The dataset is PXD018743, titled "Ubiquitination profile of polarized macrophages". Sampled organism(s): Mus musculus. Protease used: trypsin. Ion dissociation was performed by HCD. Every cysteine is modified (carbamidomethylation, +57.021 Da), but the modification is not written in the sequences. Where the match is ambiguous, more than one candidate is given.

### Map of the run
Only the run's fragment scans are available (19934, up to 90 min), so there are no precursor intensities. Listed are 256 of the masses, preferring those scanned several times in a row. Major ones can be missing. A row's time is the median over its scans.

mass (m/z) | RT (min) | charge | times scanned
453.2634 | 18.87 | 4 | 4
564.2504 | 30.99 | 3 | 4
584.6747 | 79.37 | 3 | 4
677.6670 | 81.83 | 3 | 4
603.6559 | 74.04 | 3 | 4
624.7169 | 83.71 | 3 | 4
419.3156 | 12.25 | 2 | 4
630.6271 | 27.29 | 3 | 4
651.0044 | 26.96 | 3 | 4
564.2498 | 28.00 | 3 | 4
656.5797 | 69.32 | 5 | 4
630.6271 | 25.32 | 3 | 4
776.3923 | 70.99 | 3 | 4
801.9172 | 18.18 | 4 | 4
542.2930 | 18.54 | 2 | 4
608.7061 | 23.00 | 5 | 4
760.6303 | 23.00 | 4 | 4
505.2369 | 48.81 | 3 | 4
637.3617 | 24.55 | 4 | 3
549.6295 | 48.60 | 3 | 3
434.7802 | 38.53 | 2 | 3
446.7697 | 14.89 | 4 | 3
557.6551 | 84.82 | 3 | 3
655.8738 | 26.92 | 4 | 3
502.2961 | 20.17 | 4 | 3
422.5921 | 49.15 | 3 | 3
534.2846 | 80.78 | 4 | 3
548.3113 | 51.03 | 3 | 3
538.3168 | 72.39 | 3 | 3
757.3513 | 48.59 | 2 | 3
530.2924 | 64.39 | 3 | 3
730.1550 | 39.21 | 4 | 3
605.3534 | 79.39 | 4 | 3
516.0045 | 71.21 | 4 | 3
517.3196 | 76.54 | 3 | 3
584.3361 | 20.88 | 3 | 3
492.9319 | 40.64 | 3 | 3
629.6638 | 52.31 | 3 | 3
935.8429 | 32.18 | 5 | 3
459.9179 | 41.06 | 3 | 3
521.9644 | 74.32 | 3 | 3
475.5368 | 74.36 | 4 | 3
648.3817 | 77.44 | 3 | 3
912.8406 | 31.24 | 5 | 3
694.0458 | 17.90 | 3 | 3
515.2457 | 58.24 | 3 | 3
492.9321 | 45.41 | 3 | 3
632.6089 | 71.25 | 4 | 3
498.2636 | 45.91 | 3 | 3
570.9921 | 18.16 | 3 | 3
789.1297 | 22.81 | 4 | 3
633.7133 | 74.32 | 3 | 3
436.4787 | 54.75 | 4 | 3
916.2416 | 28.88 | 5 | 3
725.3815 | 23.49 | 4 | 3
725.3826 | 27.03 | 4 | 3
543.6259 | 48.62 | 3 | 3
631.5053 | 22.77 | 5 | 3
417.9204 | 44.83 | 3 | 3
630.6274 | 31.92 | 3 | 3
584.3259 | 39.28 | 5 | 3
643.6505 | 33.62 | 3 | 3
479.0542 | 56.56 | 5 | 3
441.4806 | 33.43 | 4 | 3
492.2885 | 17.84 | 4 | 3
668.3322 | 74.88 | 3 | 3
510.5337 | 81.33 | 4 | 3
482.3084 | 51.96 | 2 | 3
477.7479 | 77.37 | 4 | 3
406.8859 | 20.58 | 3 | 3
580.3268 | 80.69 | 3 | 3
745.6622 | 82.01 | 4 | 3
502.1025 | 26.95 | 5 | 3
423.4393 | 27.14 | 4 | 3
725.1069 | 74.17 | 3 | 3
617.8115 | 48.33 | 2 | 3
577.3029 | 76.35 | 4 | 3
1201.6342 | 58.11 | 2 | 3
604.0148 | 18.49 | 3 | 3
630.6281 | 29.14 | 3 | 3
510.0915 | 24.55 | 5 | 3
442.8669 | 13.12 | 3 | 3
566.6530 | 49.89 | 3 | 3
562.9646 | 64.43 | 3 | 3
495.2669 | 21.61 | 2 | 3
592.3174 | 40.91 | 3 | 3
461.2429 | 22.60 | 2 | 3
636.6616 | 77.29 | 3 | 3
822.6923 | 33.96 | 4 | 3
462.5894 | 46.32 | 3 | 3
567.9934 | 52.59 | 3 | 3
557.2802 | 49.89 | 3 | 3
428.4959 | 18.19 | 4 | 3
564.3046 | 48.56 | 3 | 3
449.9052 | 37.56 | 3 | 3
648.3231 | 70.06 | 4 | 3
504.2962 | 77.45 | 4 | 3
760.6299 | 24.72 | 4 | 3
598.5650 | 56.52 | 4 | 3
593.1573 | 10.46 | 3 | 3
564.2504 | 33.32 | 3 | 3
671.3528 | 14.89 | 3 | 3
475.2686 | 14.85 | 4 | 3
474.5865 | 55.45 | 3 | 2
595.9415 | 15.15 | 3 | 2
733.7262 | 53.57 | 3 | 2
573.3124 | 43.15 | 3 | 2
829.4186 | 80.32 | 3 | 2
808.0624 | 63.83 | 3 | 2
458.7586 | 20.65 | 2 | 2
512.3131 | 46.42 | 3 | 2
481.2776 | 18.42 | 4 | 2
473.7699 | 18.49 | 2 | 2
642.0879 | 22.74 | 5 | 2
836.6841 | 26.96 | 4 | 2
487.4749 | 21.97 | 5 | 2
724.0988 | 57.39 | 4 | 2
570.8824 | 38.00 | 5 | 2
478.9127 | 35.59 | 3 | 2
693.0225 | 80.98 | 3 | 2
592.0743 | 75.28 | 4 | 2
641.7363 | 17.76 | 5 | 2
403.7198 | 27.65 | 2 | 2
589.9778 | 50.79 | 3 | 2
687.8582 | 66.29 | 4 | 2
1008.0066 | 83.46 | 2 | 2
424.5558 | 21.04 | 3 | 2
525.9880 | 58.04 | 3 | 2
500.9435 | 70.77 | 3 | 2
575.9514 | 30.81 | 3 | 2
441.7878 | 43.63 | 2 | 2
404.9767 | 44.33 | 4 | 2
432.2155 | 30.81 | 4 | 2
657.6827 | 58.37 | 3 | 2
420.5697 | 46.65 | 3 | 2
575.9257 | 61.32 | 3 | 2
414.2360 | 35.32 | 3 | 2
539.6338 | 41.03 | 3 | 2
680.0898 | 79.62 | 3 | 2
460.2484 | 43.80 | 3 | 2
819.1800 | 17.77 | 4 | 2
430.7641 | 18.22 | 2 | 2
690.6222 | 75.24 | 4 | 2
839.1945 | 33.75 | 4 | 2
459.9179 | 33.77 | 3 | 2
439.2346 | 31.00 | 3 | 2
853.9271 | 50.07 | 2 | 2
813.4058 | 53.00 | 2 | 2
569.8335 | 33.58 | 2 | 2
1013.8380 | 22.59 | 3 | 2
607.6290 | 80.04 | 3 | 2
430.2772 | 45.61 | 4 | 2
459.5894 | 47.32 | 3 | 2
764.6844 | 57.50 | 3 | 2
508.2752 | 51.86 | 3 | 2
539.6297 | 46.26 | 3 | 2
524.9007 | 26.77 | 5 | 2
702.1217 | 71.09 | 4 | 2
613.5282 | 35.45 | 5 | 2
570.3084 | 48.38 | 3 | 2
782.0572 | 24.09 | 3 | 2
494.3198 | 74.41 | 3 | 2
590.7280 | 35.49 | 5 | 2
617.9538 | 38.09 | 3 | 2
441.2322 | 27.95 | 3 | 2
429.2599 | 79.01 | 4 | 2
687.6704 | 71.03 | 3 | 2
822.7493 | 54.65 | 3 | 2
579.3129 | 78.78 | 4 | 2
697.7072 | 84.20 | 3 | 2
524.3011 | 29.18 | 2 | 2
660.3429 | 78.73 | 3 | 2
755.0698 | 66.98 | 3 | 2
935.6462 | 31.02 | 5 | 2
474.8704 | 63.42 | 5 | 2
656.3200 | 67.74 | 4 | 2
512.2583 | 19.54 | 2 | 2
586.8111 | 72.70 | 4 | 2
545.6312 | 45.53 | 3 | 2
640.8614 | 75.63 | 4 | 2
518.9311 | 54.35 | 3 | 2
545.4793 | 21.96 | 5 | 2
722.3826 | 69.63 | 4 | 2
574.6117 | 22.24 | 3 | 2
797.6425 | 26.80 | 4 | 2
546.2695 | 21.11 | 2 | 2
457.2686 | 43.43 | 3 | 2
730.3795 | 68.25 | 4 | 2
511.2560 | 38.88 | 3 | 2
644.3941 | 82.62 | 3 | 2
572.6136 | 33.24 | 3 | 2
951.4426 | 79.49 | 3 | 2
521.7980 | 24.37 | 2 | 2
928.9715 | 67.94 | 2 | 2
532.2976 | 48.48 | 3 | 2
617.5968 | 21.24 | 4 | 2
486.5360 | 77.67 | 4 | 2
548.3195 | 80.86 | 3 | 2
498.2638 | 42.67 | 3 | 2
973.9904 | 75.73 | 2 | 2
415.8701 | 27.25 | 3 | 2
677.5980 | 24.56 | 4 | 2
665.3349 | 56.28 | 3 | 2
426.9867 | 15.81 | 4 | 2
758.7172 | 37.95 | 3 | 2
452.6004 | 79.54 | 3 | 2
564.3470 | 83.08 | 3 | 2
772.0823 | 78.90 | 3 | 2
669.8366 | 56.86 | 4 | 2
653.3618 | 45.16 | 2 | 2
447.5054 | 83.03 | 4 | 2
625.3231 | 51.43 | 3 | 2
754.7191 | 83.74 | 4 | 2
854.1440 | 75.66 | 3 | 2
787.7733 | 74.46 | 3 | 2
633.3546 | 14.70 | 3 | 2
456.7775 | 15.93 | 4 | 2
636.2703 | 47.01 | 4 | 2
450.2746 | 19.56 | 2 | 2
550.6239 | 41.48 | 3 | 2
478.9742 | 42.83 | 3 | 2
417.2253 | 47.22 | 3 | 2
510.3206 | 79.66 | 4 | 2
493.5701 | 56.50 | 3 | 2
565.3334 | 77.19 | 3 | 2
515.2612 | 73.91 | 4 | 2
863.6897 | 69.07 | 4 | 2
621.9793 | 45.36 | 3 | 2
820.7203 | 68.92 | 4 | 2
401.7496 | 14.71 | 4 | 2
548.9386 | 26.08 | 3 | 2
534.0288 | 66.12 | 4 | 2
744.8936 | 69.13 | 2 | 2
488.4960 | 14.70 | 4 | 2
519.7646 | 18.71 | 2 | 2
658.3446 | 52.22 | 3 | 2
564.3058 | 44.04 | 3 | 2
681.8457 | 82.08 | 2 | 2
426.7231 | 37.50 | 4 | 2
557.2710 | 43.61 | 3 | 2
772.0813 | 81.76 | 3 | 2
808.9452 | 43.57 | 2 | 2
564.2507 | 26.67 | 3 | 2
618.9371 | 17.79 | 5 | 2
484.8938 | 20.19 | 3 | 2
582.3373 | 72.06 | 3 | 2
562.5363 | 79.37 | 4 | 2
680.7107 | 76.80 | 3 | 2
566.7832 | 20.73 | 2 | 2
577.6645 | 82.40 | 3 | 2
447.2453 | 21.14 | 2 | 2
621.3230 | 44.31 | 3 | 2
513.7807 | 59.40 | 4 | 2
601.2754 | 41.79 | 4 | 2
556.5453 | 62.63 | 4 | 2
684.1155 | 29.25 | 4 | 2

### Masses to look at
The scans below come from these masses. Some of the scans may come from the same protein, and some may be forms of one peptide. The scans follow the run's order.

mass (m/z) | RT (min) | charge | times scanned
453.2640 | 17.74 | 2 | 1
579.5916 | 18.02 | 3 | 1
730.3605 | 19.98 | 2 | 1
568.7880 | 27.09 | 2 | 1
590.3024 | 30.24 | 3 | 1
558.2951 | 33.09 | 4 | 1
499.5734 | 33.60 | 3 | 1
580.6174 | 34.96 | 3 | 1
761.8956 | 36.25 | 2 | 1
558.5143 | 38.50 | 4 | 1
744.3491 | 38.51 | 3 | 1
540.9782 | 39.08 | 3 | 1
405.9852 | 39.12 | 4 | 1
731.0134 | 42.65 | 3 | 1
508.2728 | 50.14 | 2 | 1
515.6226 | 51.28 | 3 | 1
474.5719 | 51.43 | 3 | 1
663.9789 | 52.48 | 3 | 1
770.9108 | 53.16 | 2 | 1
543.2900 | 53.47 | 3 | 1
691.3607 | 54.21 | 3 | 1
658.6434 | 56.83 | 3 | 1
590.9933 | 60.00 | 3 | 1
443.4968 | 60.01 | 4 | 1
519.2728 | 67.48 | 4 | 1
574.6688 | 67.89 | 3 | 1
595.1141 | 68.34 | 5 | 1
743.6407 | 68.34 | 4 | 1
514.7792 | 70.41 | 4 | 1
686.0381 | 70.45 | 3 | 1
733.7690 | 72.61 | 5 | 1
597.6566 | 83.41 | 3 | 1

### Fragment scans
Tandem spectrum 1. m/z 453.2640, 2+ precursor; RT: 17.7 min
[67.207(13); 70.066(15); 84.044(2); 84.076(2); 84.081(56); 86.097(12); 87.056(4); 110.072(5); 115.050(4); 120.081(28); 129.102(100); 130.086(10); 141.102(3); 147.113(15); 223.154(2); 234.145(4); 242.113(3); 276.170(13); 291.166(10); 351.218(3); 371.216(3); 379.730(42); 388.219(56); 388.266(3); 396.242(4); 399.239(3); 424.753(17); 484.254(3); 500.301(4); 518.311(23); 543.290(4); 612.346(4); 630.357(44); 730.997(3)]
Fragment assignments:
* 70.066 = P immonium
* 84.081 = K-NH3 immonium
* 120.081 = F immonium
* 129.102 = y1-H2O
* 130.086 = y1-NH3
* 147.113 = y1
* 234.145 = y2
* 242.113 = internal-PGS
* 276.170 = b2
* 291.166 = y3
* 371.216 = y6-NH3++
* 379.730 = y6++
* 388.219 = y4
* 484.254 = internal-K[GG]PGS
* 500.301 = b3-H2O
* 518.311 = b3
* 612.346 = y5-H2O
* 630.357 = y5
Match: FKK[GG]PGSK (confidence 0.99)

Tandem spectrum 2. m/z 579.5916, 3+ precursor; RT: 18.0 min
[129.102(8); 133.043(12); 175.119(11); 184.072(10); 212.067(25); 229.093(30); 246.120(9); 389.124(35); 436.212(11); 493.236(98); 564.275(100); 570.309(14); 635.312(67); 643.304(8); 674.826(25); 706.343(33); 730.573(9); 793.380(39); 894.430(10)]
Fragment assignments:
* 133.043 = C(cam) immonium
* 175.119 = y1
* 212.067 = b2-NH3
* 229.093 = b2
* 389.124 = b3
* 436.212 = y4
* 493.236 = y5
* 564.275 = y6
* 635.312 = y7
* 643.304 = internal-PDK[GG]TS
* 674.826 = y13++
* 706.343 = y8
* 793.380 = y9
* 894.430 = y10
Match: NNCPDK[GG]TSAAAGSSSR (confidence 0.99)

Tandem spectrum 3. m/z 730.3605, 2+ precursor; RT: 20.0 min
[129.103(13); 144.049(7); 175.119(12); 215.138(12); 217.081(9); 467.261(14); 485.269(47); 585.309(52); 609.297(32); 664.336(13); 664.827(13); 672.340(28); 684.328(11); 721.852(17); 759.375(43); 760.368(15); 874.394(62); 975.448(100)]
Fragment assignments:
* 175.119 = y1
* 215.138 = a2
* 217.081 = internal-TD
* 467.261 = b3-H2O
* 485.269 = b3
* 585.309 = y5
* 609.297 = y10++
* 672.340 = y6
* 721.852 = precursor-NH3++
* 759.375 = y7
* 874.394 = y8
* 975.448 = y9
Match: ELK[GG]TDSSPNQAR (confidence 0.99)

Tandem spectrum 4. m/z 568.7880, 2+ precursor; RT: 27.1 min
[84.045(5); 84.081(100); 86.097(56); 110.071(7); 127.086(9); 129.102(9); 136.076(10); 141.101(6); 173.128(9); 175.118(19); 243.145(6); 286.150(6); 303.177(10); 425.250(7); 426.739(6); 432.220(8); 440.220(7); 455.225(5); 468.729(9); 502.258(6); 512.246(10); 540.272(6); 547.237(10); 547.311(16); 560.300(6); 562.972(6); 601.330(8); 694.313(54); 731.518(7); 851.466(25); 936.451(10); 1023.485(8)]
Fragment assignments:
* 84.045 = E-H2O immonium
* 86.097 = L/I immonium
* 173.128 = a2
* 175.118 = y1
* 286.150 = y2-NH3
* 303.177 = y2
* 425.250 = b3-H2O
* 432.220 = y3
* 468.729 = y6++
* 512.246 = y7++
* 547.237 = y4
* 694.313 = y5
* 936.451 = y6
* 1023.485 = y7
Match: LSK[GG]FDEQR (confidence 0.99)

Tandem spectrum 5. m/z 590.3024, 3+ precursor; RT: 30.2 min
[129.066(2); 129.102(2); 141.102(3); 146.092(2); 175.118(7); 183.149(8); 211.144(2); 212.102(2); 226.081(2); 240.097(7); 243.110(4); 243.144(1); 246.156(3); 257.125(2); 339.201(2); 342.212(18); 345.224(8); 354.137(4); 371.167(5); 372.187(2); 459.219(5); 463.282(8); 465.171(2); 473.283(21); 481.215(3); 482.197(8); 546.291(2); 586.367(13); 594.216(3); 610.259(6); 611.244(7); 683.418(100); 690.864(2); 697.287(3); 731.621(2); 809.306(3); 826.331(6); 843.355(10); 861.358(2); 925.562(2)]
Fragment assignments:
* 175.118 = y1
* 183.149 = internal-PL-CO
* 211.144 = internal-PL
* 240.097 = b2-NH3
* 243.110 = internal-QN
* 246.156 = y2
* 257.125 = b2
* 339.201 = internal-PLQ
* 342.212 = y6++
* 345.224 = y3
* 354.137 = b3-NH3
* 371.167 = b3
* 372.187 = internal-EK[GG]
* 459.219 = internal-SEK[GG]
* 463.282 = y7++
* 473.283 = y4
* 481.215 = b4-H2O
* 482.197 = b4-NH3
* 586.367 = y5
* 610.259 = b5-H2O
* 611.244 = b5-NH3
* 683.418 = y6
* 690.864 = y11-H2O++
* 697.287 = b6-H2O
* 826.331 = b7-H2O
* 925.562 = y7
Match: QQNQESEK[GG]PLQVAR (confidence 0.99)

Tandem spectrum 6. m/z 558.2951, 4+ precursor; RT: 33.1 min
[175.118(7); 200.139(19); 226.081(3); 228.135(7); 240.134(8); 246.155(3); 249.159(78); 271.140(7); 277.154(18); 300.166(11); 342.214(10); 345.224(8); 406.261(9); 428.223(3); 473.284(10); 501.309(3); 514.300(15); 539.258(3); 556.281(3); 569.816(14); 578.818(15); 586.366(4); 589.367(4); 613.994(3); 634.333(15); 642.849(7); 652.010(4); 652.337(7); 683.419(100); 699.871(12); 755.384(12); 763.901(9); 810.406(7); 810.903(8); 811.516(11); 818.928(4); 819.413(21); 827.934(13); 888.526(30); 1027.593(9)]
Compared with scan 5, the neutral mass is about 461.27 Da heavier. The peaks in common include that scan's y1, y2, y3, y4, y5, y6 and y6++.
Fragment assignments:
* 175.118 = y1
* 200.139 = internal-QV-CO
* 228.135 = internal-QV
* 246.155 = y2
* 249.159 = a2
* 277.154 = b2
* 300.166 = internal-GK[GG]
* 342.214 = y6++
* 345.224 = y3
* 406.261 = y7++
* 428.223 = internal-GK[GG]Q
* 473.284 = y4
* 514.300 = y9++
* 556.281 = internal-GK[GG]QQ
* 569.816 = y10-H2O++
* 578.818 = y10++
* 586.366 = y5
* 634.333 = y11-NH3++
* 642.849 = y11++
* 652.010 = y16+++
* 683.419 = y6
* 699.871 = y12++
* 755.384 = y13-NH3++
* 763.901 = y13++
* 811.516 = y7
* 818.928 = y14-H2O++
* 819.413 = y14-NH3++
* 827.934 = y14++
* 1027.593 = y9
Match: YLGK[GG]QQNQESEKPLQVAR (confidence 0.99)

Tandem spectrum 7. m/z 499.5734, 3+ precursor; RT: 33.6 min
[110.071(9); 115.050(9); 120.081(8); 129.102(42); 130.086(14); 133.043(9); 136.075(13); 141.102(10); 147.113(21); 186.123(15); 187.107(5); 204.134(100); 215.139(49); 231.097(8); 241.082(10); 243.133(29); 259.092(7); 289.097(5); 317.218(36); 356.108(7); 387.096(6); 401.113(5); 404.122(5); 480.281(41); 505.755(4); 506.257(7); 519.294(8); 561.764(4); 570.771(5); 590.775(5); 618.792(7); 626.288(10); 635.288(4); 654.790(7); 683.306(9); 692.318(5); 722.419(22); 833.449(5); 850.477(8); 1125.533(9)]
Fragment assignments:
* 129.102 = y1-H2O
* 130.086 = y1-NH3
* 133.043 = C(cam) immonium
* 136.075 = Y immonium
* 147.113 = y1
* 186.123 = y2-H2O
* 187.107 = y2-NH3
* 204.134 = y2
* 215.139 = a2
* 231.097 = internal-EE-CO
* 241.082 = internal-EE-H2O
* 243.133 = b2
* 259.092 = internal-EE
* 289.097 = internal-CQ
* 317.218 = y3
* 404.122 = internal-DCQ
* 480.281 = y4
* 505.755 = y7++
* 519.294 = internal-K[GG]YL
* 618.792 = y9-H2O++
* 683.306 = y10-H2O++
* 692.318 = y10++
* 722.419 = y5
* 833.449 = y6-NH3
* 850.477 = y6
* 1125.533 = y8
Match: IEEDCQK[GG]YLGK (confidence 0.99)

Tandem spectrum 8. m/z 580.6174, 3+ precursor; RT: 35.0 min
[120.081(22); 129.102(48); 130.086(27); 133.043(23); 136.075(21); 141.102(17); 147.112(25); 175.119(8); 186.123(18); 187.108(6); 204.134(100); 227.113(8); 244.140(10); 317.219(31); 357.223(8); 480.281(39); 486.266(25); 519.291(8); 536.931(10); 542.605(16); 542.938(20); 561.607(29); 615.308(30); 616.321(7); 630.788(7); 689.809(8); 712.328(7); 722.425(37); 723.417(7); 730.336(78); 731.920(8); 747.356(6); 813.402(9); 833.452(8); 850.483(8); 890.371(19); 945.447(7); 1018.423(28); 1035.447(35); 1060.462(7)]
Relative to scan 7, this peptide measures about 243.13 Da heavier. The peaks in common include that scan's y1, y2, y3, y4, y5 and y6. Moved by the same mass: that scan's b2 to 486.266 (b4 here).
Fragment assignments:
* 129.102 = y1-H2O
* 130.086 = y1-NH3
* 133.043 = C(cam) immonium
* 136.075 = Y immonium
* 147.112 = y1
* 186.123 = y2-H2O
* 187.108 = y2-NH3
* 204.134 = y2
* 227.113 = b2-NH3
* 244.140 = b2
* 317.219 = y3
* 357.223 = b3
* 480.281 = y4
* 486.266 = b4
* 519.291 = internal-K[GG]YL
* 615.308 = b5
* 630.788 = b9++
* 712.328 = b10++
* 722.425 = y5
* 730.336 = b6
* 833.452 = y6-NH3
* 850.483 = y6
* 890.371 = b7
* 1018.423 = b8
Match: SRIEEDCQK[GG]YLGK (confidence 0.99)

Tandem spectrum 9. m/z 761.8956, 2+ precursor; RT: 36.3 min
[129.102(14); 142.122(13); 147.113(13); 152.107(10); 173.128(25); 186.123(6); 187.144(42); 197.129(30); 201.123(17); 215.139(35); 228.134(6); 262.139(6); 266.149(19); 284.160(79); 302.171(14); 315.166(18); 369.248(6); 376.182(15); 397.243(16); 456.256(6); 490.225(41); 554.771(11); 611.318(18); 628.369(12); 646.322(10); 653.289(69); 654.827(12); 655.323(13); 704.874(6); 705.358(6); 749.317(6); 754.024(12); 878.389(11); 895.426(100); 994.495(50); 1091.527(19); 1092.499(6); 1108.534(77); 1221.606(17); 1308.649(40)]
Fragment assignments:
* 129.102 = y1-H2O
* 147.113 = y1
* 173.128 = internal-SL-CO
* 187.144 = a2
* 197.129 = b2-H2O
* 201.123 = internal-SL
* 215.139 = b2
* 228.134 = internal-LN
* 262.139 = y2
* 284.160 = b3-H2O
* 302.171 = b3
* 315.166 = internal-SLN
* 376.182 = y3
* 397.243 = b4-H2O
* 456.256 = internal-NVK[GG]
* 490.225 = y4
* 554.771 = y8++
* 611.318 = y9++
* 628.369 = b6
* 646.322 = y10-NH3++
* 653.289 = y5
* 654.827 = y10++
* 655.323 = y10++ 13C
* 705.358 = y11++
* 895.426 = y6
* 994.495 = y7
* 1108.534 = y8
* 1308.649 = y10
Match: LTSLNVK[GG]YNNDK (confidence 0.99)

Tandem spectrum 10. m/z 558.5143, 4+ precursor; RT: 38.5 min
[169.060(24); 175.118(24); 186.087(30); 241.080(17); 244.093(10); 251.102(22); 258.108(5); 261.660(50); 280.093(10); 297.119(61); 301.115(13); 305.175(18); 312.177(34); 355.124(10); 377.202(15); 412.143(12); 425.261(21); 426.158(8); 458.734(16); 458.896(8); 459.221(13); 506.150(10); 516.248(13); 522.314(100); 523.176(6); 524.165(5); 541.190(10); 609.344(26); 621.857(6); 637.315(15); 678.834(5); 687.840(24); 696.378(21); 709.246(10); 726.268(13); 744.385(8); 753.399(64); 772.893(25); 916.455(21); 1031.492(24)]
Fragment assignments:
* 169.060 = b2-H2O
* 175.118 = y1
* 186.087 = internal-GQ
* 244.093 = internal-DQ
* 258.108 = internal-QE
* 261.660 = y4++
* 297.119 = b3-H2O
* 301.115 = internal-DQG
* 305.175 = y5++
* 312.177 = y2
* 377.202 = y7++
* 425.261 = y3
* 426.158 = b4-H2O
* 458.734 = y8++
* 458.896 = y11+++
* 459.221 = internal-TK[GG]D
* 516.248 = y9++
* 522.314 = y4
* 541.190 = b5-H2O
* 609.344 = y5
* 637.315 = y10++
* 678.834 = y11-H2O++
* 687.840 = y11++
* 696.378 = y6
* 726.268 = b7-H2O
* 744.385 = y12++
* 753.399 = y7
* 772.893 = y13++
* 916.455 = y8
* 1031.492 = y9
Match: EGQEDQGLTK[GG]DYGSSPLHR (confidence 0.99)

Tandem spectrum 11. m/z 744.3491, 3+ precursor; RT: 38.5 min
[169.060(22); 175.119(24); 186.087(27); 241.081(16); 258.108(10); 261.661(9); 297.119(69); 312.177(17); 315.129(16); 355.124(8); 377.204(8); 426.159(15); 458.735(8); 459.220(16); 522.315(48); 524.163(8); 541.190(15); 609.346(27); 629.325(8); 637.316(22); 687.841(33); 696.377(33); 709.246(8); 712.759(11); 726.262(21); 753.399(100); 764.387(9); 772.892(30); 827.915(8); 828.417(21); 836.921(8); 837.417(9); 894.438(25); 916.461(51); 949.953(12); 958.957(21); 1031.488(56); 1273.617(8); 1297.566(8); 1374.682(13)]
The same neutral mass as scan 10, in a different charge state and at about the same time. Shared peaks include scan 10's y7, y7++, y8, y8++, y9, y10++, y11++ and y13++.
Fragment assignments:
* 169.060 = b2-H2O
* 175.119 = y1
* 186.087 = internal-GQ
* 258.108 = internal-QE
* 261.661 = y4++
* 297.119 = b3-H2O
* 312.177 = y2
* 315.129 = b3
* 377.204 = y7++
* 426.159 = b4-H2O
* 458.735 = y8++
* 459.220 = internal-TK[GG]D
* 522.315 = y4
* 541.190 = b5-H2O
* 609.346 = y5
* 637.316 = y10++
* 687.841 = y11++
* 696.377 = y6
* 726.262 = b7-H2O
* 753.399 = y7
* 764.387 = y13-NH3++
* 772.892 = y13++
* 827.915 = y14-H2O++
* 828.417 = y14-NH3++
* 836.921 = y14++
* 837.417 = y14++ 13C
* 894.438 = y15++
* 916.461 = y8
* 949.953 = y16-H2O++
* 958.957 = y16++
* 1031.488 = y9
* 1273.617 = y10
* 1297.566 = b11-H2O
* 1374.682 = y11
Match: EGQEDQGLTK[GG]DYGSSPLHR (confidence 0.99)

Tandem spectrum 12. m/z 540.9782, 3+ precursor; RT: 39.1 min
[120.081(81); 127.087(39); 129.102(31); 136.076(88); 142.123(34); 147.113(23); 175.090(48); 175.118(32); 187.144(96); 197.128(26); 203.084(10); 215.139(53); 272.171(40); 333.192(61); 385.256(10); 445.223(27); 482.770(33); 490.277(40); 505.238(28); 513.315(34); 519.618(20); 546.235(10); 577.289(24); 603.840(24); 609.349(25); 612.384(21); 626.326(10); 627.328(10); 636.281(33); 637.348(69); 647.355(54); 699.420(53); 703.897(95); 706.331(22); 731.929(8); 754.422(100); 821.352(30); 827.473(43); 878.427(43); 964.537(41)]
Fragment assignments:
* 175.118 = y1
* 187.144 = a2
* 197.128 = b2-H2O
* 215.139 = b2
* 272.171 = y2
* 385.256 = y3
* 482.770 = y8++
* 513.315 = y4
* 603.840 = y9++
* 612.384 = y5
* 647.355 = y10++
* 699.420 = y6
* 703.897 = y11++
* 754.422 = y12++
* 827.473 = y7
* 964.537 = y8
Match: ITLSK[GG]HQSVQLPR (confidence 0.99)

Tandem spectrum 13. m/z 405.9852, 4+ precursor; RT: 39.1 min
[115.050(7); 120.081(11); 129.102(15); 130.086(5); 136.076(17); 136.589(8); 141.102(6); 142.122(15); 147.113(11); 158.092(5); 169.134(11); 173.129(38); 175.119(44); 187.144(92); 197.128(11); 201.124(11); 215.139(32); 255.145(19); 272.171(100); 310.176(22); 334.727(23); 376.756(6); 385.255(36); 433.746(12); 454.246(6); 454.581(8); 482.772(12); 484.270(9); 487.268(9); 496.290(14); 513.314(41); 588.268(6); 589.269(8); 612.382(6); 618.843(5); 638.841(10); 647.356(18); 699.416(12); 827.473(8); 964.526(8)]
The same neutral mass as scan 12, at another charge and at about the same time. Recurring here: scan 12's y3, y4, y5, y6, y7, y8, y8++ and y10++.
Fragment assignments:
* 136.589 = y2++
* 158.092 = y1-NH3
* 173.129 = internal-LS-CO
* 175.119 = y1
* 187.144 = a2
* 197.128 = b2-H2O
* 201.124 = internal-LS
* 215.139 = b2
* 255.145 = y2-NH3
* 272.171 = y2
* 385.255 = y3
* 482.772 = y8++
* 496.290 = y4-NH3
* 513.314 = y4
* 612.382 = y5
* 618.843 = b10++
* 638.841 = y10-NH3++
* 647.356 = y10++
* 699.416 = y6
* 827.473 = y7
* 964.526 = y8
Match: ITLSK[GG]HQSVQLPR (confidence 0.99)

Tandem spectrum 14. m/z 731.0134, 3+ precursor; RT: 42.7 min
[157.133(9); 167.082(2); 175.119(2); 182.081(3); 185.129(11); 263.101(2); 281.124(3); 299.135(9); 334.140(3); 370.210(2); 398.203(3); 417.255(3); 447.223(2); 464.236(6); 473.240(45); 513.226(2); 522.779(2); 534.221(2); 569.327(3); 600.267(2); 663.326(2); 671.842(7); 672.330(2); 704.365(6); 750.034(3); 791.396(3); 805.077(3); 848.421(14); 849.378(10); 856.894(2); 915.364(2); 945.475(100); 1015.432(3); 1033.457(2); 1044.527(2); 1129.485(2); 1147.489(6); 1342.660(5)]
Fragment assignments:
* 157.133 = a2
* 175.119 = y1
* 185.129 = b2
* 263.101 = internal-FD
* 281.124 = internal-PSN-H2O
* 299.135 = internal-PSN
* 334.140 = internal-AFD
* 398.203 = internal-PSNV
* 417.255 = y2
* 447.223 = b4
* 464.236 = y8-H2O++
* 473.240 = y8++
* 522.779 = y9++
* 663.326 = y12-NH3++
* 671.842 = y12++
* 704.365 = y5
* 791.396 = y6
* 848.421 = y7
* 849.378 = b8
* 945.475 = y8
* 1015.432 = b10-H2O
* 1033.457 = b10
* 1044.527 = y9
* 1129.485 = b11-H2O
* 1147.489 = b11
* 1342.660 = y12
Match: IAFDAESDPSNVPGSGTEK[GG]R (confidence 0.99)

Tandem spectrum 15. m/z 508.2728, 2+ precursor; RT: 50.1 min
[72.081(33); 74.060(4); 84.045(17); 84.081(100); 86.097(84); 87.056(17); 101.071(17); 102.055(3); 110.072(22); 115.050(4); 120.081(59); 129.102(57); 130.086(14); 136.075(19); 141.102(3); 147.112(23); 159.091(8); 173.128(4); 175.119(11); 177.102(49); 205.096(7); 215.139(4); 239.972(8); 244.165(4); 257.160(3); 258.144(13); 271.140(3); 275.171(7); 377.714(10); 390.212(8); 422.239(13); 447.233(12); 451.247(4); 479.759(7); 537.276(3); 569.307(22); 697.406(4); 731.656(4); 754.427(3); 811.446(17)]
Fragment assignments:
* 84.045 = Q-NH3 immonium
* 84.081 = K-NH3 immonium
* 101.071 = Q immonium
* 120.081 = F immonium
* 129.102 = y1-H2O
* 130.086 = y1-NH3
* 147.112 = y1
* 177.102 = a2
* 205.096 = b2
* 257.160 = y2-H2O
* 258.144 = y2-NH3
* 275.171 = y2
* 422.239 = y3
* 447.233 = b3
* 479.759 = y6++
* 569.307 = y4
* 811.446 = y5
Match: GFK[GG]FFQK (confidence 0.99)

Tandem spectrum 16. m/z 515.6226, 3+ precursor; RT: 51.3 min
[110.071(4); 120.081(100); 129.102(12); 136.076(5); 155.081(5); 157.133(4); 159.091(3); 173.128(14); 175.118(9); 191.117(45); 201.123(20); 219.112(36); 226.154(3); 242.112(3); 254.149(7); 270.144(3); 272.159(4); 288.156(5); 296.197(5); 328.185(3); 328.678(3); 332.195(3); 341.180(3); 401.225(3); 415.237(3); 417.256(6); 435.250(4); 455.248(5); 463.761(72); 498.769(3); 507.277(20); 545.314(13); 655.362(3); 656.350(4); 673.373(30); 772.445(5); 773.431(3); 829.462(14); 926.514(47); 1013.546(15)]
Fragment assignments:
* 120.081 = F immonium
* 155.081 = internal-PG
* 173.128 = internal-LS-CO
* 175.118 = y1
* 191.117 = a2
* 201.123 = internal-LS
* 219.112 = b2
* 242.112 = internal-SPG
* 254.149 = internal-PGV
* 270.144 = internal-SLS-H2O
* 272.159 = internal-ALS
* 288.156 = internal-SLS
* 328.678 = y4-NH3++
* 332.195 = b3
* 341.180 = internal-SPGV
* 415.237 = y6++
* 417.256 = y2
* 455.248 = y7-NH3++
* 463.761 = y7++
* 498.769 = y8-NH3++
* 507.277 = y8++
* 545.314 = y3
* 655.362 = y11-NH3++
* 656.350 = y4-NH3
* 673.373 = y4
* 772.445 = y5
* 829.462 = y6
* 926.514 = y7
* 1013.546 = y8
Match: FALSLSPGVQQK[GG]R (confidence 0.99)

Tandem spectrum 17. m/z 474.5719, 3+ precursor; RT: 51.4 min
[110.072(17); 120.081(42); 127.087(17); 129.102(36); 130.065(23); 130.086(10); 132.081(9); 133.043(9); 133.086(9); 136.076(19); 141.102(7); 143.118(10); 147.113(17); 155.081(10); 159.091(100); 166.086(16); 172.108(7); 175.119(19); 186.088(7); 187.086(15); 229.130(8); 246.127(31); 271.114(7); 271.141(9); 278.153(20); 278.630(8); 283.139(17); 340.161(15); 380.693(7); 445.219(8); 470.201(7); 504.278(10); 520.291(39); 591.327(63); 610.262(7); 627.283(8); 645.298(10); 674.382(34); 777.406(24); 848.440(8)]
Fragment assignments:
* 120.081 = F immonium
* 127.087 = a2
* 129.102 = y1-H2O
* 130.086 = y1-NH3
* 147.113 = y1
* 155.081 = b2
* 159.091 = W immonium
* 186.088 = internal-GQ
* 278.153 = y2
* 283.139 = internal-PGQ
* 340.161 = b4
* 380.693 = y5-NH3++
* 445.219 = internal-AK[GG]M
* 470.201 = b5-NH3
* 520.291 = y3
* 591.327 = y4
* 627.283 = b7-H2O
* 645.298 = b7
* 777.406 = y5
* 848.440 = y6
Match: GPGQFSAWAK[GG]MK (confidence 0.99)

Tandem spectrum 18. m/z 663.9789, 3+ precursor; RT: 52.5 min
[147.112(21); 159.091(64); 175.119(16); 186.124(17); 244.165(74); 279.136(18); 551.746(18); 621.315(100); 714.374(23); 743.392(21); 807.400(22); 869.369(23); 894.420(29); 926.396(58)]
Fragment assignments:
* 159.091 = W immonium
* 175.119 = y1
* 621.315 = y4
* 743.392 = y5-CH4SO
* 807.400 = y5
* 869.369 = b7
* 894.420 = y6
* 926.396 = b8
Match: NCSHWAIGVASWGM[Oxidation]K[GG]R (confidence 0.90)

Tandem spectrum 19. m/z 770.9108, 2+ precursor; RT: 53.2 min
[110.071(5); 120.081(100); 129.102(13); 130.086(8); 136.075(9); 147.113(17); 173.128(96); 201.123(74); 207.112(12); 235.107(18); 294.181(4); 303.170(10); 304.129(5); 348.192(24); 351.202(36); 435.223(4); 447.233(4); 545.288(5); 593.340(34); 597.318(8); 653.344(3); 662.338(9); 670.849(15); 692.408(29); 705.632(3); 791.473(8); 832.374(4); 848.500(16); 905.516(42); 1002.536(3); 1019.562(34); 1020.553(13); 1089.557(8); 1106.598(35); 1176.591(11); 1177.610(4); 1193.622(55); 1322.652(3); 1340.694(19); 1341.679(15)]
Fragment assignments:
* 120.081 = F immonium
* 129.102 = y1-H2O
* 130.086 = y1-NH3
* 147.113 = y1
* 173.128 = a2
* 201.123 = b2
* 207.112 = internal-FS-CO
* 235.107 = internal-FS
* 294.181 = y2
* 348.192 = b3
* 351.202 = y3
* 435.223 = b4
* 447.233 = internal-K[GG]GF
* 545.288 = y10-NH3++
* 593.340 = y4
* 597.318 = y11++
* 662.338 = y12-NH3++
* 670.849 = y12++
* 692.408 = y5
* 791.473 = y6
* 848.500 = y7
* 905.516 = y8
* 1002.536 = y9-NH3
* 1019.562 = y9
* 1106.598 = y10
* 1176.591 = y11-NH3
* 1193.622 = y11
* 1340.694 = y12
Match: SLFSSNGGVVK[GG]GFK (confidence 0.99)

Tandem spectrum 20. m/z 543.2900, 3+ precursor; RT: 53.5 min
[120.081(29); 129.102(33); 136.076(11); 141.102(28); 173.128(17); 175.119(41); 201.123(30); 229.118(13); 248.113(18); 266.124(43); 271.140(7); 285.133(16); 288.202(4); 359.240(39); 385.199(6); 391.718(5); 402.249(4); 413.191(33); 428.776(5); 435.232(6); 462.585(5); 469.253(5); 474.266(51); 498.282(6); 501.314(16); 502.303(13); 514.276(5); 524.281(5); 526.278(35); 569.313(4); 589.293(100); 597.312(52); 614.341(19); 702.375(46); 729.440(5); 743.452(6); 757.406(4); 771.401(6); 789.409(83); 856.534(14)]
Fragment assignments:
* 120.081 = F immonium
* 173.128 = internal-SL-CO
* 175.119 = y1
* 201.123 = internal-SL
* 229.118 = internal-LD
* 248.113 = b3-H2O
* 266.124 = b3
* 285.133 = internal-HF
* 288.202 = y2
* 359.240 = y3
* 385.199 = a4
* 413.191 = b4
* 469.253 = internal-AHFL
* 474.266 = y4
* 498.282 = a5
* 524.281 = y13+++
* 526.278 = b5
* 589.293 = y5
* 597.312 = b6
* 702.375 = y6
* 771.401 = y7-H2O
* 789.409 = y7
Match: GAHFLAK[GG]SLDDALR (confidence 0.99)

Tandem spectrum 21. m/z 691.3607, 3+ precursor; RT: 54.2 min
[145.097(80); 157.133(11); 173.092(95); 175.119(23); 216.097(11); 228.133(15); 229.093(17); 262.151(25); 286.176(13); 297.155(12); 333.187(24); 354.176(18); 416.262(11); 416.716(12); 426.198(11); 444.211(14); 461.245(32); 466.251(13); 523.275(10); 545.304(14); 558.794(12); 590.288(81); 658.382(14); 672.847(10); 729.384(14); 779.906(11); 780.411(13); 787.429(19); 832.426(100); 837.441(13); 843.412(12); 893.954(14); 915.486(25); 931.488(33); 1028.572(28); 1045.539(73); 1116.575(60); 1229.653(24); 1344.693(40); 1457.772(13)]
Fragment assignments:
* 145.097 = a2
* 173.092 = b2
* 175.119 = y1
* 216.097 = internal-NT
* 228.133 = internal-LN
* 229.093 = internal-NN
* 262.151 = y2
* 286.176 = b3
* 333.187 = y3
* 416.716 = y6++
* 444.211 = internal-NTLD
* 461.245 = y4
* 466.251 = y7++
* 523.275 = y8++
* 558.794 = y9++
* 590.288 = y5
* 672.847 = y11++
* 729.384 = y12++
* 779.906 = y13++
* 780.411 = y13++ 13C
* 832.426 = y6
* 843.412 = b8
* 893.954 = y15++
* 931.488 = y7
* 1045.539 = y8
* 1116.575 = y9
* 1229.653 = y10
* 1344.693 = y11
* 1457.772 = y12
Match: TALNNTLDLANVK[GG]EQASR (confidence 0.99)

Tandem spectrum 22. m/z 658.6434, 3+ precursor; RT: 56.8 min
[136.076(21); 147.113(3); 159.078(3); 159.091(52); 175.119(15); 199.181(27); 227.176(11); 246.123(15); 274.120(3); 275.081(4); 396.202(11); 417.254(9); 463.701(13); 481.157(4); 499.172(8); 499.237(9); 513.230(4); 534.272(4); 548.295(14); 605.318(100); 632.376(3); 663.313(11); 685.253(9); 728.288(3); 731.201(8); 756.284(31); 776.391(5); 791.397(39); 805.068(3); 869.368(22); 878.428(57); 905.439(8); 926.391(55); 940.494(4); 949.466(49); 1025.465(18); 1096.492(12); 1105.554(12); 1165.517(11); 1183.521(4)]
Compared with scan 18, this peptide measures about 16.01 Da lighter. Shared peaks include that scan's b7, b8 and y1. Shifted by that mass: scan 18's y4 to 605.318, y5 to 791.397, y6 to 878.428.
Fragment assignments:
* 159.091 = W immonium
* 175.119 = y1
* 246.123 = internal-SW-CO
* 274.120 = internal-SW
* 275.081 = b2
* 396.202 = y5++
* 417.254 = y2
* 463.701 = b8++
* 481.157 = b4-H2O
* 499.172 = b4
* 513.230 = b9++
* 548.295 = y3
* 605.318 = y4
* 685.253 = b5
* 728.288 = a6
* 756.284 = b6
* 791.397 = y5
* 869.368 = b7
* 878.428 = y6
* 926.391 = b8
* 949.466 = y7
* 1025.465 = b9
* 1096.492 = b10
* 1105.554 = y9
* 1165.517 = b11-H2O
* 1183.521 = b11
Match: NCSHWAIGVASWGMK[GG]R (confidence 0.99)

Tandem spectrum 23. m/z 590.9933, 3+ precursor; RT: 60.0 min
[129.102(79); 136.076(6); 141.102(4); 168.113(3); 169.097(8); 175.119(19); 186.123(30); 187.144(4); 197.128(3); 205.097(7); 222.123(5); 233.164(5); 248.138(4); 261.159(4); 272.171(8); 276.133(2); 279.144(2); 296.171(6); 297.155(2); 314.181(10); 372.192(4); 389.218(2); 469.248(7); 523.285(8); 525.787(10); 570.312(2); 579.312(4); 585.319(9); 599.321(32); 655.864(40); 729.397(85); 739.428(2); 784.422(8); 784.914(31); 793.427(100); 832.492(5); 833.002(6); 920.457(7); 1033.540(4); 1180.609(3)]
Fragment assignments:
* 136.076 = Y immonium
* 168.113 = b2-H2O
* 169.097 = b2-NH3
* 175.119 = y1
* 186.123 = b2
* 222.123 = b4-H2O++
* 233.164 = internal-FL-CO
* 248.138 = internal-QF-CO
* 261.159 = internal-FL
* 276.133 = internal-QF
* 296.171 = b3-H2O
* 297.155 = b3-NH3
* 314.181 = b3
* 389.218 = internal-QFL
* 469.248 = y7++
* 525.787 = y8++
* 585.319 = precursor-NH3+++
* 599.321 = y9++
* 655.864 = y10++
* 729.397 = y11++
* 784.422 = y12-H2O++
* 784.914 = y12-NH3++
* 793.427 = y12++
* 920.457 = y7-NH3
* 1033.540 = y8-NH3
* 1180.609 = y9-NH3
Match: GKQFLFLSINRYER (confidence 0.99)

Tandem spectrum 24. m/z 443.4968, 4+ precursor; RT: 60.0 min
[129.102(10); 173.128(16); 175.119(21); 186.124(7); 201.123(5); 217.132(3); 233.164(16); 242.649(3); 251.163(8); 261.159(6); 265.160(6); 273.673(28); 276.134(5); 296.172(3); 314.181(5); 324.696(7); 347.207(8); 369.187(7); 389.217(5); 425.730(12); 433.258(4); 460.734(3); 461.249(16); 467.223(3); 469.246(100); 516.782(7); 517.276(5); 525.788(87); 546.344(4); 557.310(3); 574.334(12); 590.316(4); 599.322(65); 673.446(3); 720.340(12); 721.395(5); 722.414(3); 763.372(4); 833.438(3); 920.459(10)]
Same neutral mass as scan 23, at another charge and at about the same time. Shared peaks include scan 23's b2, b3, y1, y7++, y8++ and y9++.
Fragment assignments:
* 173.128 = internal-LS-CO
* 175.119 = y1
* 186.124 = b2
* 201.123 = internal-LS
* 233.164 = internal-FL-CO
* 261.159 = internal-FL
* 276.134 = internal-QF
* 296.172 = b3-H2O
* 314.181 = b3
* 369.187 = y5++
* 389.217 = internal-QFL
* 425.730 = y6++
* 433.258 = a4
* 460.734 = y7-NH3++
* 461.249 = b4
* 467.223 = y3
* 469.246 = y7++
* 516.782 = y8-H2O++
* 517.276 = y8-NH3++
* 525.788 = y8++
* 557.310 = b5-NH3
* 574.334 = b5
* 590.316 = y9-H2O++
* 599.322 = y9++
* 720.340 = y5-NH3
* 721.395 = b6
* 920.459 = y7-NH3
Match: GKQFLFLSINRYER (confidence 0.99)

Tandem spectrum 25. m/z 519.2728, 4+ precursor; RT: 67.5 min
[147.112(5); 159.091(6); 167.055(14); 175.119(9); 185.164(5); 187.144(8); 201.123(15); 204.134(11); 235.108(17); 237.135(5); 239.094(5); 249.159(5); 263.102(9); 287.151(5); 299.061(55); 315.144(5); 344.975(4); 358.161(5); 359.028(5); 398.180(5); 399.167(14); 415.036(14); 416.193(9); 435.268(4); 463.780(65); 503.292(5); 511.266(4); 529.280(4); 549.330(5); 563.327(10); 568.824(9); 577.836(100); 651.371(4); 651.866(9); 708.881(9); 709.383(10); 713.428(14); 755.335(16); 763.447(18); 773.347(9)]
Fragment assignments:
* 147.112 = y1
* 159.091 = W immonium
* 204.134 = y2
* 235.108 = internal-DF-CO
* 263.102 = internal-DF
* 287.151 = a2
* 315.144 = b2
* 358.161 = internal-LED
* 398.180 = b3-H2O
* 399.167 = b3-NH3
* 416.193 = b3
* 435.268 = y7++
* 463.780 = y8++
* 503.292 = y4
* 511.266 = b4-H2O
* 529.280 = b4
* 568.824 = y10-H2O++
* 577.836 = y10++
* 651.371 = y11++
* 708.881 = y12++
* 709.383 = y12++ 13C
* 713.428 = y6
* 755.335 = b6-H2O
* 773.347 = b6
Match: QWTLEDFDIGRPLGK[GG]GK (confidence 0.98)

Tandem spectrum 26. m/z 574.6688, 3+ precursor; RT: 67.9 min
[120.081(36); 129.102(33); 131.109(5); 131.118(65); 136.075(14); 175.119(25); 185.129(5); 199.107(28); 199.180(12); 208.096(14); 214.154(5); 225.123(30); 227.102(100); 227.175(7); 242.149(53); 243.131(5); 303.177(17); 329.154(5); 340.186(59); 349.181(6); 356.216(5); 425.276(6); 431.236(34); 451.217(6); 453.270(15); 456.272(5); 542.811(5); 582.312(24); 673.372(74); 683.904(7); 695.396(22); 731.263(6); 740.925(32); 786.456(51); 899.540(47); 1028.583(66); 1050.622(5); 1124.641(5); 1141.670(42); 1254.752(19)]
Fragment assignments:
* 175.119 = y1
* 199.107 = internal-PE-CO
* 199.180 = internal-IL-CO
* 214.154 = a2
* 225.123 = b2-NH3
* 227.102 = internal-PE
* 227.175 = internal-IL
* 242.149 = b2
* 243.131 = internal-EI
* 303.177 = y2
* 340.186 = internal-PEI
* 356.216 = internal-EIL
* 431.236 = y3
* 451.217 = b4-NH3
* 453.270 = internal-PEIL
* 582.312 = internal-PEILE
* 673.372 = y4
* 695.396 = internal-PEILEL
* 740.925 = y11++
* 786.456 = y5
* 899.540 = y6
* 1028.583 = y7
* 1124.641 = y8-NH3
* 1141.670 = y8
* 1254.752 = y9
Match: IQPEILELIK[GG]QQR (confidence 0.99)

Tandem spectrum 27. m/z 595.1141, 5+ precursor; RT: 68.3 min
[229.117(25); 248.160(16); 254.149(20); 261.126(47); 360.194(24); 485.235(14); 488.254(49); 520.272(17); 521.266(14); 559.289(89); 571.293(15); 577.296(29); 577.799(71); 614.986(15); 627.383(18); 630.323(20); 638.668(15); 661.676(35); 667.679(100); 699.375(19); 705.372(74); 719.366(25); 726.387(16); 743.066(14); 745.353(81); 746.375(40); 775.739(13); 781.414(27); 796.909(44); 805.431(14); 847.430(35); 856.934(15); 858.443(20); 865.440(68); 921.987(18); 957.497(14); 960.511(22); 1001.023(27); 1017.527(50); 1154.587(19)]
Fragment assignments:
* 229.117 = internal-DL
* 248.160 = y2
* 261.126 = b2
* 360.194 = b3
* 488.254 = b4
* 520.272 = y5
* 559.289 = b5
* 577.296 = y16+++
* 577.799 = y11++
* 614.986 = y17+++
* 630.323 = b6
* 638.668 = y18+++
* 667.679 = y19+++
* 705.372 = y20+++
* 719.366 = y7
* 743.066 = y21+++
* 745.353 = b7
* 781.414 = y22+++
* 796.909 = y15++
* 847.430 = y8
* 856.934 = y16-NH3++
* 858.443 = b8
* 865.440 = y16++
* 921.987 = y17++
* 957.497 = y18++
* 960.511 = y9
* 1001.023 = y19++
* 1017.527 = y10
* 1154.587 = y11
Match: LM[Oxidation]VQAADLLSAIHTSLHHGIQAQNGTTK (confidence 0.99)

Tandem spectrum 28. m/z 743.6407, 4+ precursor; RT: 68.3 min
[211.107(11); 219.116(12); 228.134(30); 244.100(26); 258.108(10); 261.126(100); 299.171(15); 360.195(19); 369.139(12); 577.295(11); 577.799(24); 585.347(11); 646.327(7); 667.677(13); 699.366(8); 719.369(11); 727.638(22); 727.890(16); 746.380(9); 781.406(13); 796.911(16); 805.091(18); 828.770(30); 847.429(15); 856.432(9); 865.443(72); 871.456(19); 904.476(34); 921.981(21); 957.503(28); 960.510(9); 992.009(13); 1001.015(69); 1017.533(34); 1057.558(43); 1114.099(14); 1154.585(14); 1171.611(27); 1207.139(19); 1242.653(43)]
Same neutral mass as scan 27, in a different charge state and at about the same time. Shared peaks include that scan's y15++, y16++, y16+++, y17++, y18++, y19++, y19+++ and y22+++.
Fragment assignments:
* 228.134 = internal-VQ
* 258.108 = internal-AAD
* 261.126 = b2
* 299.171 = internal-VQA
* 360.195 = b3
* 577.295 = y16+++
* 577.799 = y11++
* 646.327 = y12++
* 667.677 = y19+++
* 719.369 = y7
* 727.638 = precursor-CH4SO++++
* 727.890 = precursor-CH4SO++++ 13C
* 746.380 = y14++
* 781.406 = y22+++
* 796.911 = y15++
* 805.091 = y23+++
* 828.770 = y24+++
* 847.429 = y8
* 856.432 = y16-H2O++
* 865.443 = y16++
* 871.456 = y25+++
* 904.476 = y26+++
* 921.981 = y17++
* 957.503 = y18++
* 960.510 = y9
* 992.009 = y19-H2O++
* 1001.015 = y19++
* 1017.533 = y10
* 1057.558 = y20++
* 1114.099 = y21++
* 1154.585 = y11
* 1171.611 = y22++
* 1207.139 = y23++
Match: LM[Oxidation]VQAADLLSAIHTSLHHGIQAQNGTTK (confidence 0.99)

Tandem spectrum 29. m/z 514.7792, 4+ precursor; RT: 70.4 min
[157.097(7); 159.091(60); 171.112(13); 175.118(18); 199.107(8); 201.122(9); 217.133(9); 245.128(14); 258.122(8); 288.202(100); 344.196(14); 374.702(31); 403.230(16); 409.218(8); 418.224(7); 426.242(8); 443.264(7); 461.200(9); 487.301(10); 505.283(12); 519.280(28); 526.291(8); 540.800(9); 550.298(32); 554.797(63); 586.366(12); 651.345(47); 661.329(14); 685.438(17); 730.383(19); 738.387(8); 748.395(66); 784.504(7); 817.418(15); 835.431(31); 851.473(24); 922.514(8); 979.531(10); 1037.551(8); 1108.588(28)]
Fragment assignments:
* 159.091 = W immonium
* 171.112 = internal-PT-CO
* 175.118 = y1
* 199.107 = internal-PT
* 201.122 = internal-LS
* 258.122 = internal-WA
* 288.202 = y2
* 374.702 = y6++
* 403.230 = y3
* 409.218 = internal-ASHL
* 426.242 = b7++
* 461.200 = internal-PTFD
* 519.280 = b8++
* 550.298 = y4
* 554.797 = b9++
* 730.383 = y6-H2O
* 738.387 = b6
* 748.395 = y6
* 817.418 = y7-H2O
* 835.431 = y7
* 851.473 = b7
* 1037.551 = b8
* 1108.588 = b9
Match: K[GG]ASHLSLWAISPTFDLR (confidence 0.99)

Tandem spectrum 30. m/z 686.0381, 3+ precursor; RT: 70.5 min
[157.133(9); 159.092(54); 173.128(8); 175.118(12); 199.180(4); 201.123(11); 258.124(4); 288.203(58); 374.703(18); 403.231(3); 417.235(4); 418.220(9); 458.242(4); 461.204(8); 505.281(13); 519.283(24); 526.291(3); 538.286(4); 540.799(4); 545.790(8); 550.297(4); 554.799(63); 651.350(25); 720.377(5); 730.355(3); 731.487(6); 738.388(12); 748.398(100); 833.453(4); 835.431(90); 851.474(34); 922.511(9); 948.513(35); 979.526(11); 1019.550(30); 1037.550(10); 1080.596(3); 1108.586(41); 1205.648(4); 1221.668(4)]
The same neutral mass as scan 29, at another charge and at about the same time. Recurring here: that scan's b9++, y1, y2, y3, y4, y6, y6++ and y7.
Fragment assignments:
* 159.092 = W immonium
* 173.128 = internal-LS-CO
* 175.118 = y1
* 201.123 = internal-LS
* 258.124 = internal-WA
* 288.203 = y2
* 374.703 = y6++
* 403.231 = y3
* 417.235 = b7-H2O++
* 418.220 = y7++
* 458.242 = internal-SLWA
* 461.204 = internal-PTFD
* 519.283 = b8++
* 545.790 = b9-H2O++
* 550.297 = y4
* 554.799 = b9++
* 651.350 = b5
* 720.377 = b6-H2O
* 738.388 = b6
* 748.398 = y6
* 833.453 = b7-H2O
* 835.431 = y7
* 851.474 = b7
* 948.513 = y8
* 1019.550 = y9
* 1037.550 = b8
* 1080.596 = a9
* 1108.586 = b9
* 1221.668 = b10
Match: K[GG]ASHLSLWAISPTFDLR (confidence 0.99)

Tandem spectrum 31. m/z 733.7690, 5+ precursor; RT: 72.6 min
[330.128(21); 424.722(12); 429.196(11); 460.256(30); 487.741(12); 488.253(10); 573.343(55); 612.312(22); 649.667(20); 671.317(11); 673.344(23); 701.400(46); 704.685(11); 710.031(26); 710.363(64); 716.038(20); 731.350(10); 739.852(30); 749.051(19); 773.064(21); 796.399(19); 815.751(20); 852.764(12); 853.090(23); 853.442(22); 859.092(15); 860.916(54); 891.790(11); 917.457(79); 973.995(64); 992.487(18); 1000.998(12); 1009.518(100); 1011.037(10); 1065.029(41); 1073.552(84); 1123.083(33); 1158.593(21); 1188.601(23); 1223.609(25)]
Fragment assignments:
* 330.128 = internal-EEA
* 424.722 = b7++
* 429.196 = internal-VEEA
* 460.256 = b4
* 487.741 = b9-H2O++
* 488.253 = y8++
* 573.343 = b5
* 649.667 = y16+++
* 671.317 = y11++
* 673.344 = y17+++
* 701.400 = b6
* 716.038 = y18+++
* 731.350 = y12-NH3++
* 739.852 = y12++
* 749.051 = y19+++
* 796.399 = y13++
* 815.751 = y21+++
* 859.092 = b23+++
* 860.916 = y14++
* 891.790 = y23+++
* 917.457 = y15++
* 973.995 = y16++
* 992.487 = b9
* 1000.998 = y17-NH3++
* 1009.518 = y17++
* 1065.029 = y18-NH3++
* 1073.552 = y18++
* 1123.083 = y19++
* 1158.593 = y20++
Match: KM[Oxidation]ALIQM[Oxidation]GSVEEAVQALIELHNHDLGENHHLR (confidence 0.99)

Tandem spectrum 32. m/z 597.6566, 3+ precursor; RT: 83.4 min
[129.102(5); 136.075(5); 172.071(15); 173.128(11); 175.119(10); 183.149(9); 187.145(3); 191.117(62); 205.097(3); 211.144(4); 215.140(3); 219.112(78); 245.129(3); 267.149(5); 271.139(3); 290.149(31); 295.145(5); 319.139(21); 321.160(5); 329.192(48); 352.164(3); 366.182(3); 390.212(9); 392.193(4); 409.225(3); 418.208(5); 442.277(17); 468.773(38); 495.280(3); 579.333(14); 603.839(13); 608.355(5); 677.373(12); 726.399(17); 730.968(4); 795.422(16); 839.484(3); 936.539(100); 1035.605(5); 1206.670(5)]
Fragment assignments:
* 172.071 = internal-GN
* 175.119 = y1
* 183.149 = internal-PI-CO
* 191.117 = a2
* 205.097 = internal-FG
* 211.144 = internal-PI
* 219.112 = b2
* 267.149 = internal-FF-CO
* 271.139 = internal-GNV
* 290.149 = b3
* 295.145 = internal-FF
* 319.139 = internal-FGN
* 329.192 = y3
* 352.164 = internal-FFG
* 366.182 = internal-AFF
* 418.208 = internal-FGNV
* 442.277 = y4
* 468.773 = y8++
* 579.333 = y5
* 603.839 = y11++
* 608.355 = internal-PIFHI
* 677.373 = y12++
* 726.399 = y6
* 839.484 = y7
* 936.539 = y8
* 1035.605 = y9
* 1206.670 = y11
Match: FAAFFGNVPIFHIPGR via the M+1 peak (confidence 0.90)

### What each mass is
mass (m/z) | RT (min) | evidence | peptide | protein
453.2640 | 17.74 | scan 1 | FKK[GG]PGSK | Ptbp1 (or a close relative)
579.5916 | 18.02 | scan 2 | NNCPDK[GG]TSAAAGSSSR | Hectd1
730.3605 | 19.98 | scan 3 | ELK[GG]TDSSPNQAR | Ptbp1
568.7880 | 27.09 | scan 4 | LSK[GG]FDEQR | Aurka
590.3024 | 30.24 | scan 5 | QQNQESEK[GG]PLQVAR | Myd88
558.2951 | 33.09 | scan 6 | YLGK[GG]QQNQESEKPLQVAR | Myd88
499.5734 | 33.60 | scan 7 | IEEDCQK[GG]YLGK | Myd88
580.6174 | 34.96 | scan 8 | SRIEEDCQK[GG]YLGK | Myd88
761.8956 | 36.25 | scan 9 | LTSLNVK[GG]YNNDK | Ptbp1 (or a close relative)
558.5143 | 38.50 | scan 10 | EGQEDQGLTK[GG]DYGSSPLHR | Ptbp1
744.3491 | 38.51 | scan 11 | EGQEDQGLTK[GG]DYGSSPLHR | Ptbp1
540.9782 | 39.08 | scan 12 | ITLSK[GG]HQSVQLPR | Ptbp1
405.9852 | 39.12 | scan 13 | ITLSK[GG]HQSVQLPR | Ptbp1
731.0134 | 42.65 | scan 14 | IAFDAESDPSNVPGSGTEK[GG]R | Elmo2
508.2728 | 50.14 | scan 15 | GFK[GG]FFQK | Ptbp1
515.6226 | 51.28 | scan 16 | FALSLSPGVQQK[GG]R | Myd88
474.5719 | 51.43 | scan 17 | GPGQFSAWAK[GG]MK | Rnf135
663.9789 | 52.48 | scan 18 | NCSHWAIGVASWGM[Oxidation]K[GG]R | Rnf135
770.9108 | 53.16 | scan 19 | SLFSSNGGVVK[GG]GFK | Ptbp1
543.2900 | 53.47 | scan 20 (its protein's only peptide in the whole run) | GAHFLAK[GG]SLDDALR | Dhfr (rests on one peptide)
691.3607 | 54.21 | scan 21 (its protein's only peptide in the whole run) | TALNNTLDLANVK[GG]EQASR | Washc5 (rests on one peptide)
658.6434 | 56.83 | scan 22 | NCSHWAIGVASWGMK[GG]R | Rnf135
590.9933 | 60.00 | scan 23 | GKQFLFLSINRYER | Alg2
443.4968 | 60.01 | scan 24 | GKQFLFLSINRYER | Alg2
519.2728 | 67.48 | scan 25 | QWTLEDFDIGRPLGK[GG]GK | Aurka
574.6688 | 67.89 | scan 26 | IQPEILELIK[GG]QQR | Elmo2 (or a close relative)
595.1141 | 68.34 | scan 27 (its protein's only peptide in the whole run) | LM[Oxidation]VQAADLLSAIHTSLHHGIQAQNGTTK | Naa35 (rests on one peptide)
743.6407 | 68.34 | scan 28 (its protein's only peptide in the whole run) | LM[Oxidation]VQAADLLSAIHTSLHHGIQAQNGTTK | Naa35 (rests on one peptide)
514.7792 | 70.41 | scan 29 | K[GG]ASHLSLWAISPTFDLR | Rnf135
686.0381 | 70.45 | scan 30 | K[GG]ASHLSLWAISPTFDLR | Rnf135
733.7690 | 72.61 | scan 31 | KM[Oxidation]ALIQM[Oxidation]GSVEEAVQALIELHNHDLGENHHLR | Ptbp1
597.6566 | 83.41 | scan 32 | FAAFFGNVPIFHIPGR via the M+1 peak | Dhx38

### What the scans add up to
- Scans 1, 3, 9, 10, 11, 12, 13, 15, 19 and 31: 8 peptides of Polypyrimidine tract-binding protein 1 (Ptbp1, P17225). These scans cover residues 134-145, 259-270, 430-468, 496-513 and 516-547 of its 555 residues. 2 of the peptides could also come from a close relative.
- Scans 4 and 25: 2 peptides of Aurora kinase A (Aurka, P97477). These scans cover residues 118-134 and 216-223 of its 395 residues.
- Scans 5, 6, 7, 8 and 16: 5 peptides of Myeloid differentiation primary response protein MyD88 (Myd88, P22366). These scans cover residues 107-133 and 239-251 of its 296 residues.
- Scans 14 and 26: 2 peptides of Engulfment and cell motility protein 2 (Elmo2, Q8BHL5). These scans cover residues 334-353 and 545-557 of its 732 residues. 1 of the peptides could also come from a close relative.
- Scans 17, 18, 22, 29 and 30: 3 peptides of E3 ubiquitin-protein ligase RNF135 (Rnf135, Q9CWS1). These scans cover residues 234-250, 306-321 and 338-349 of its 417 residues.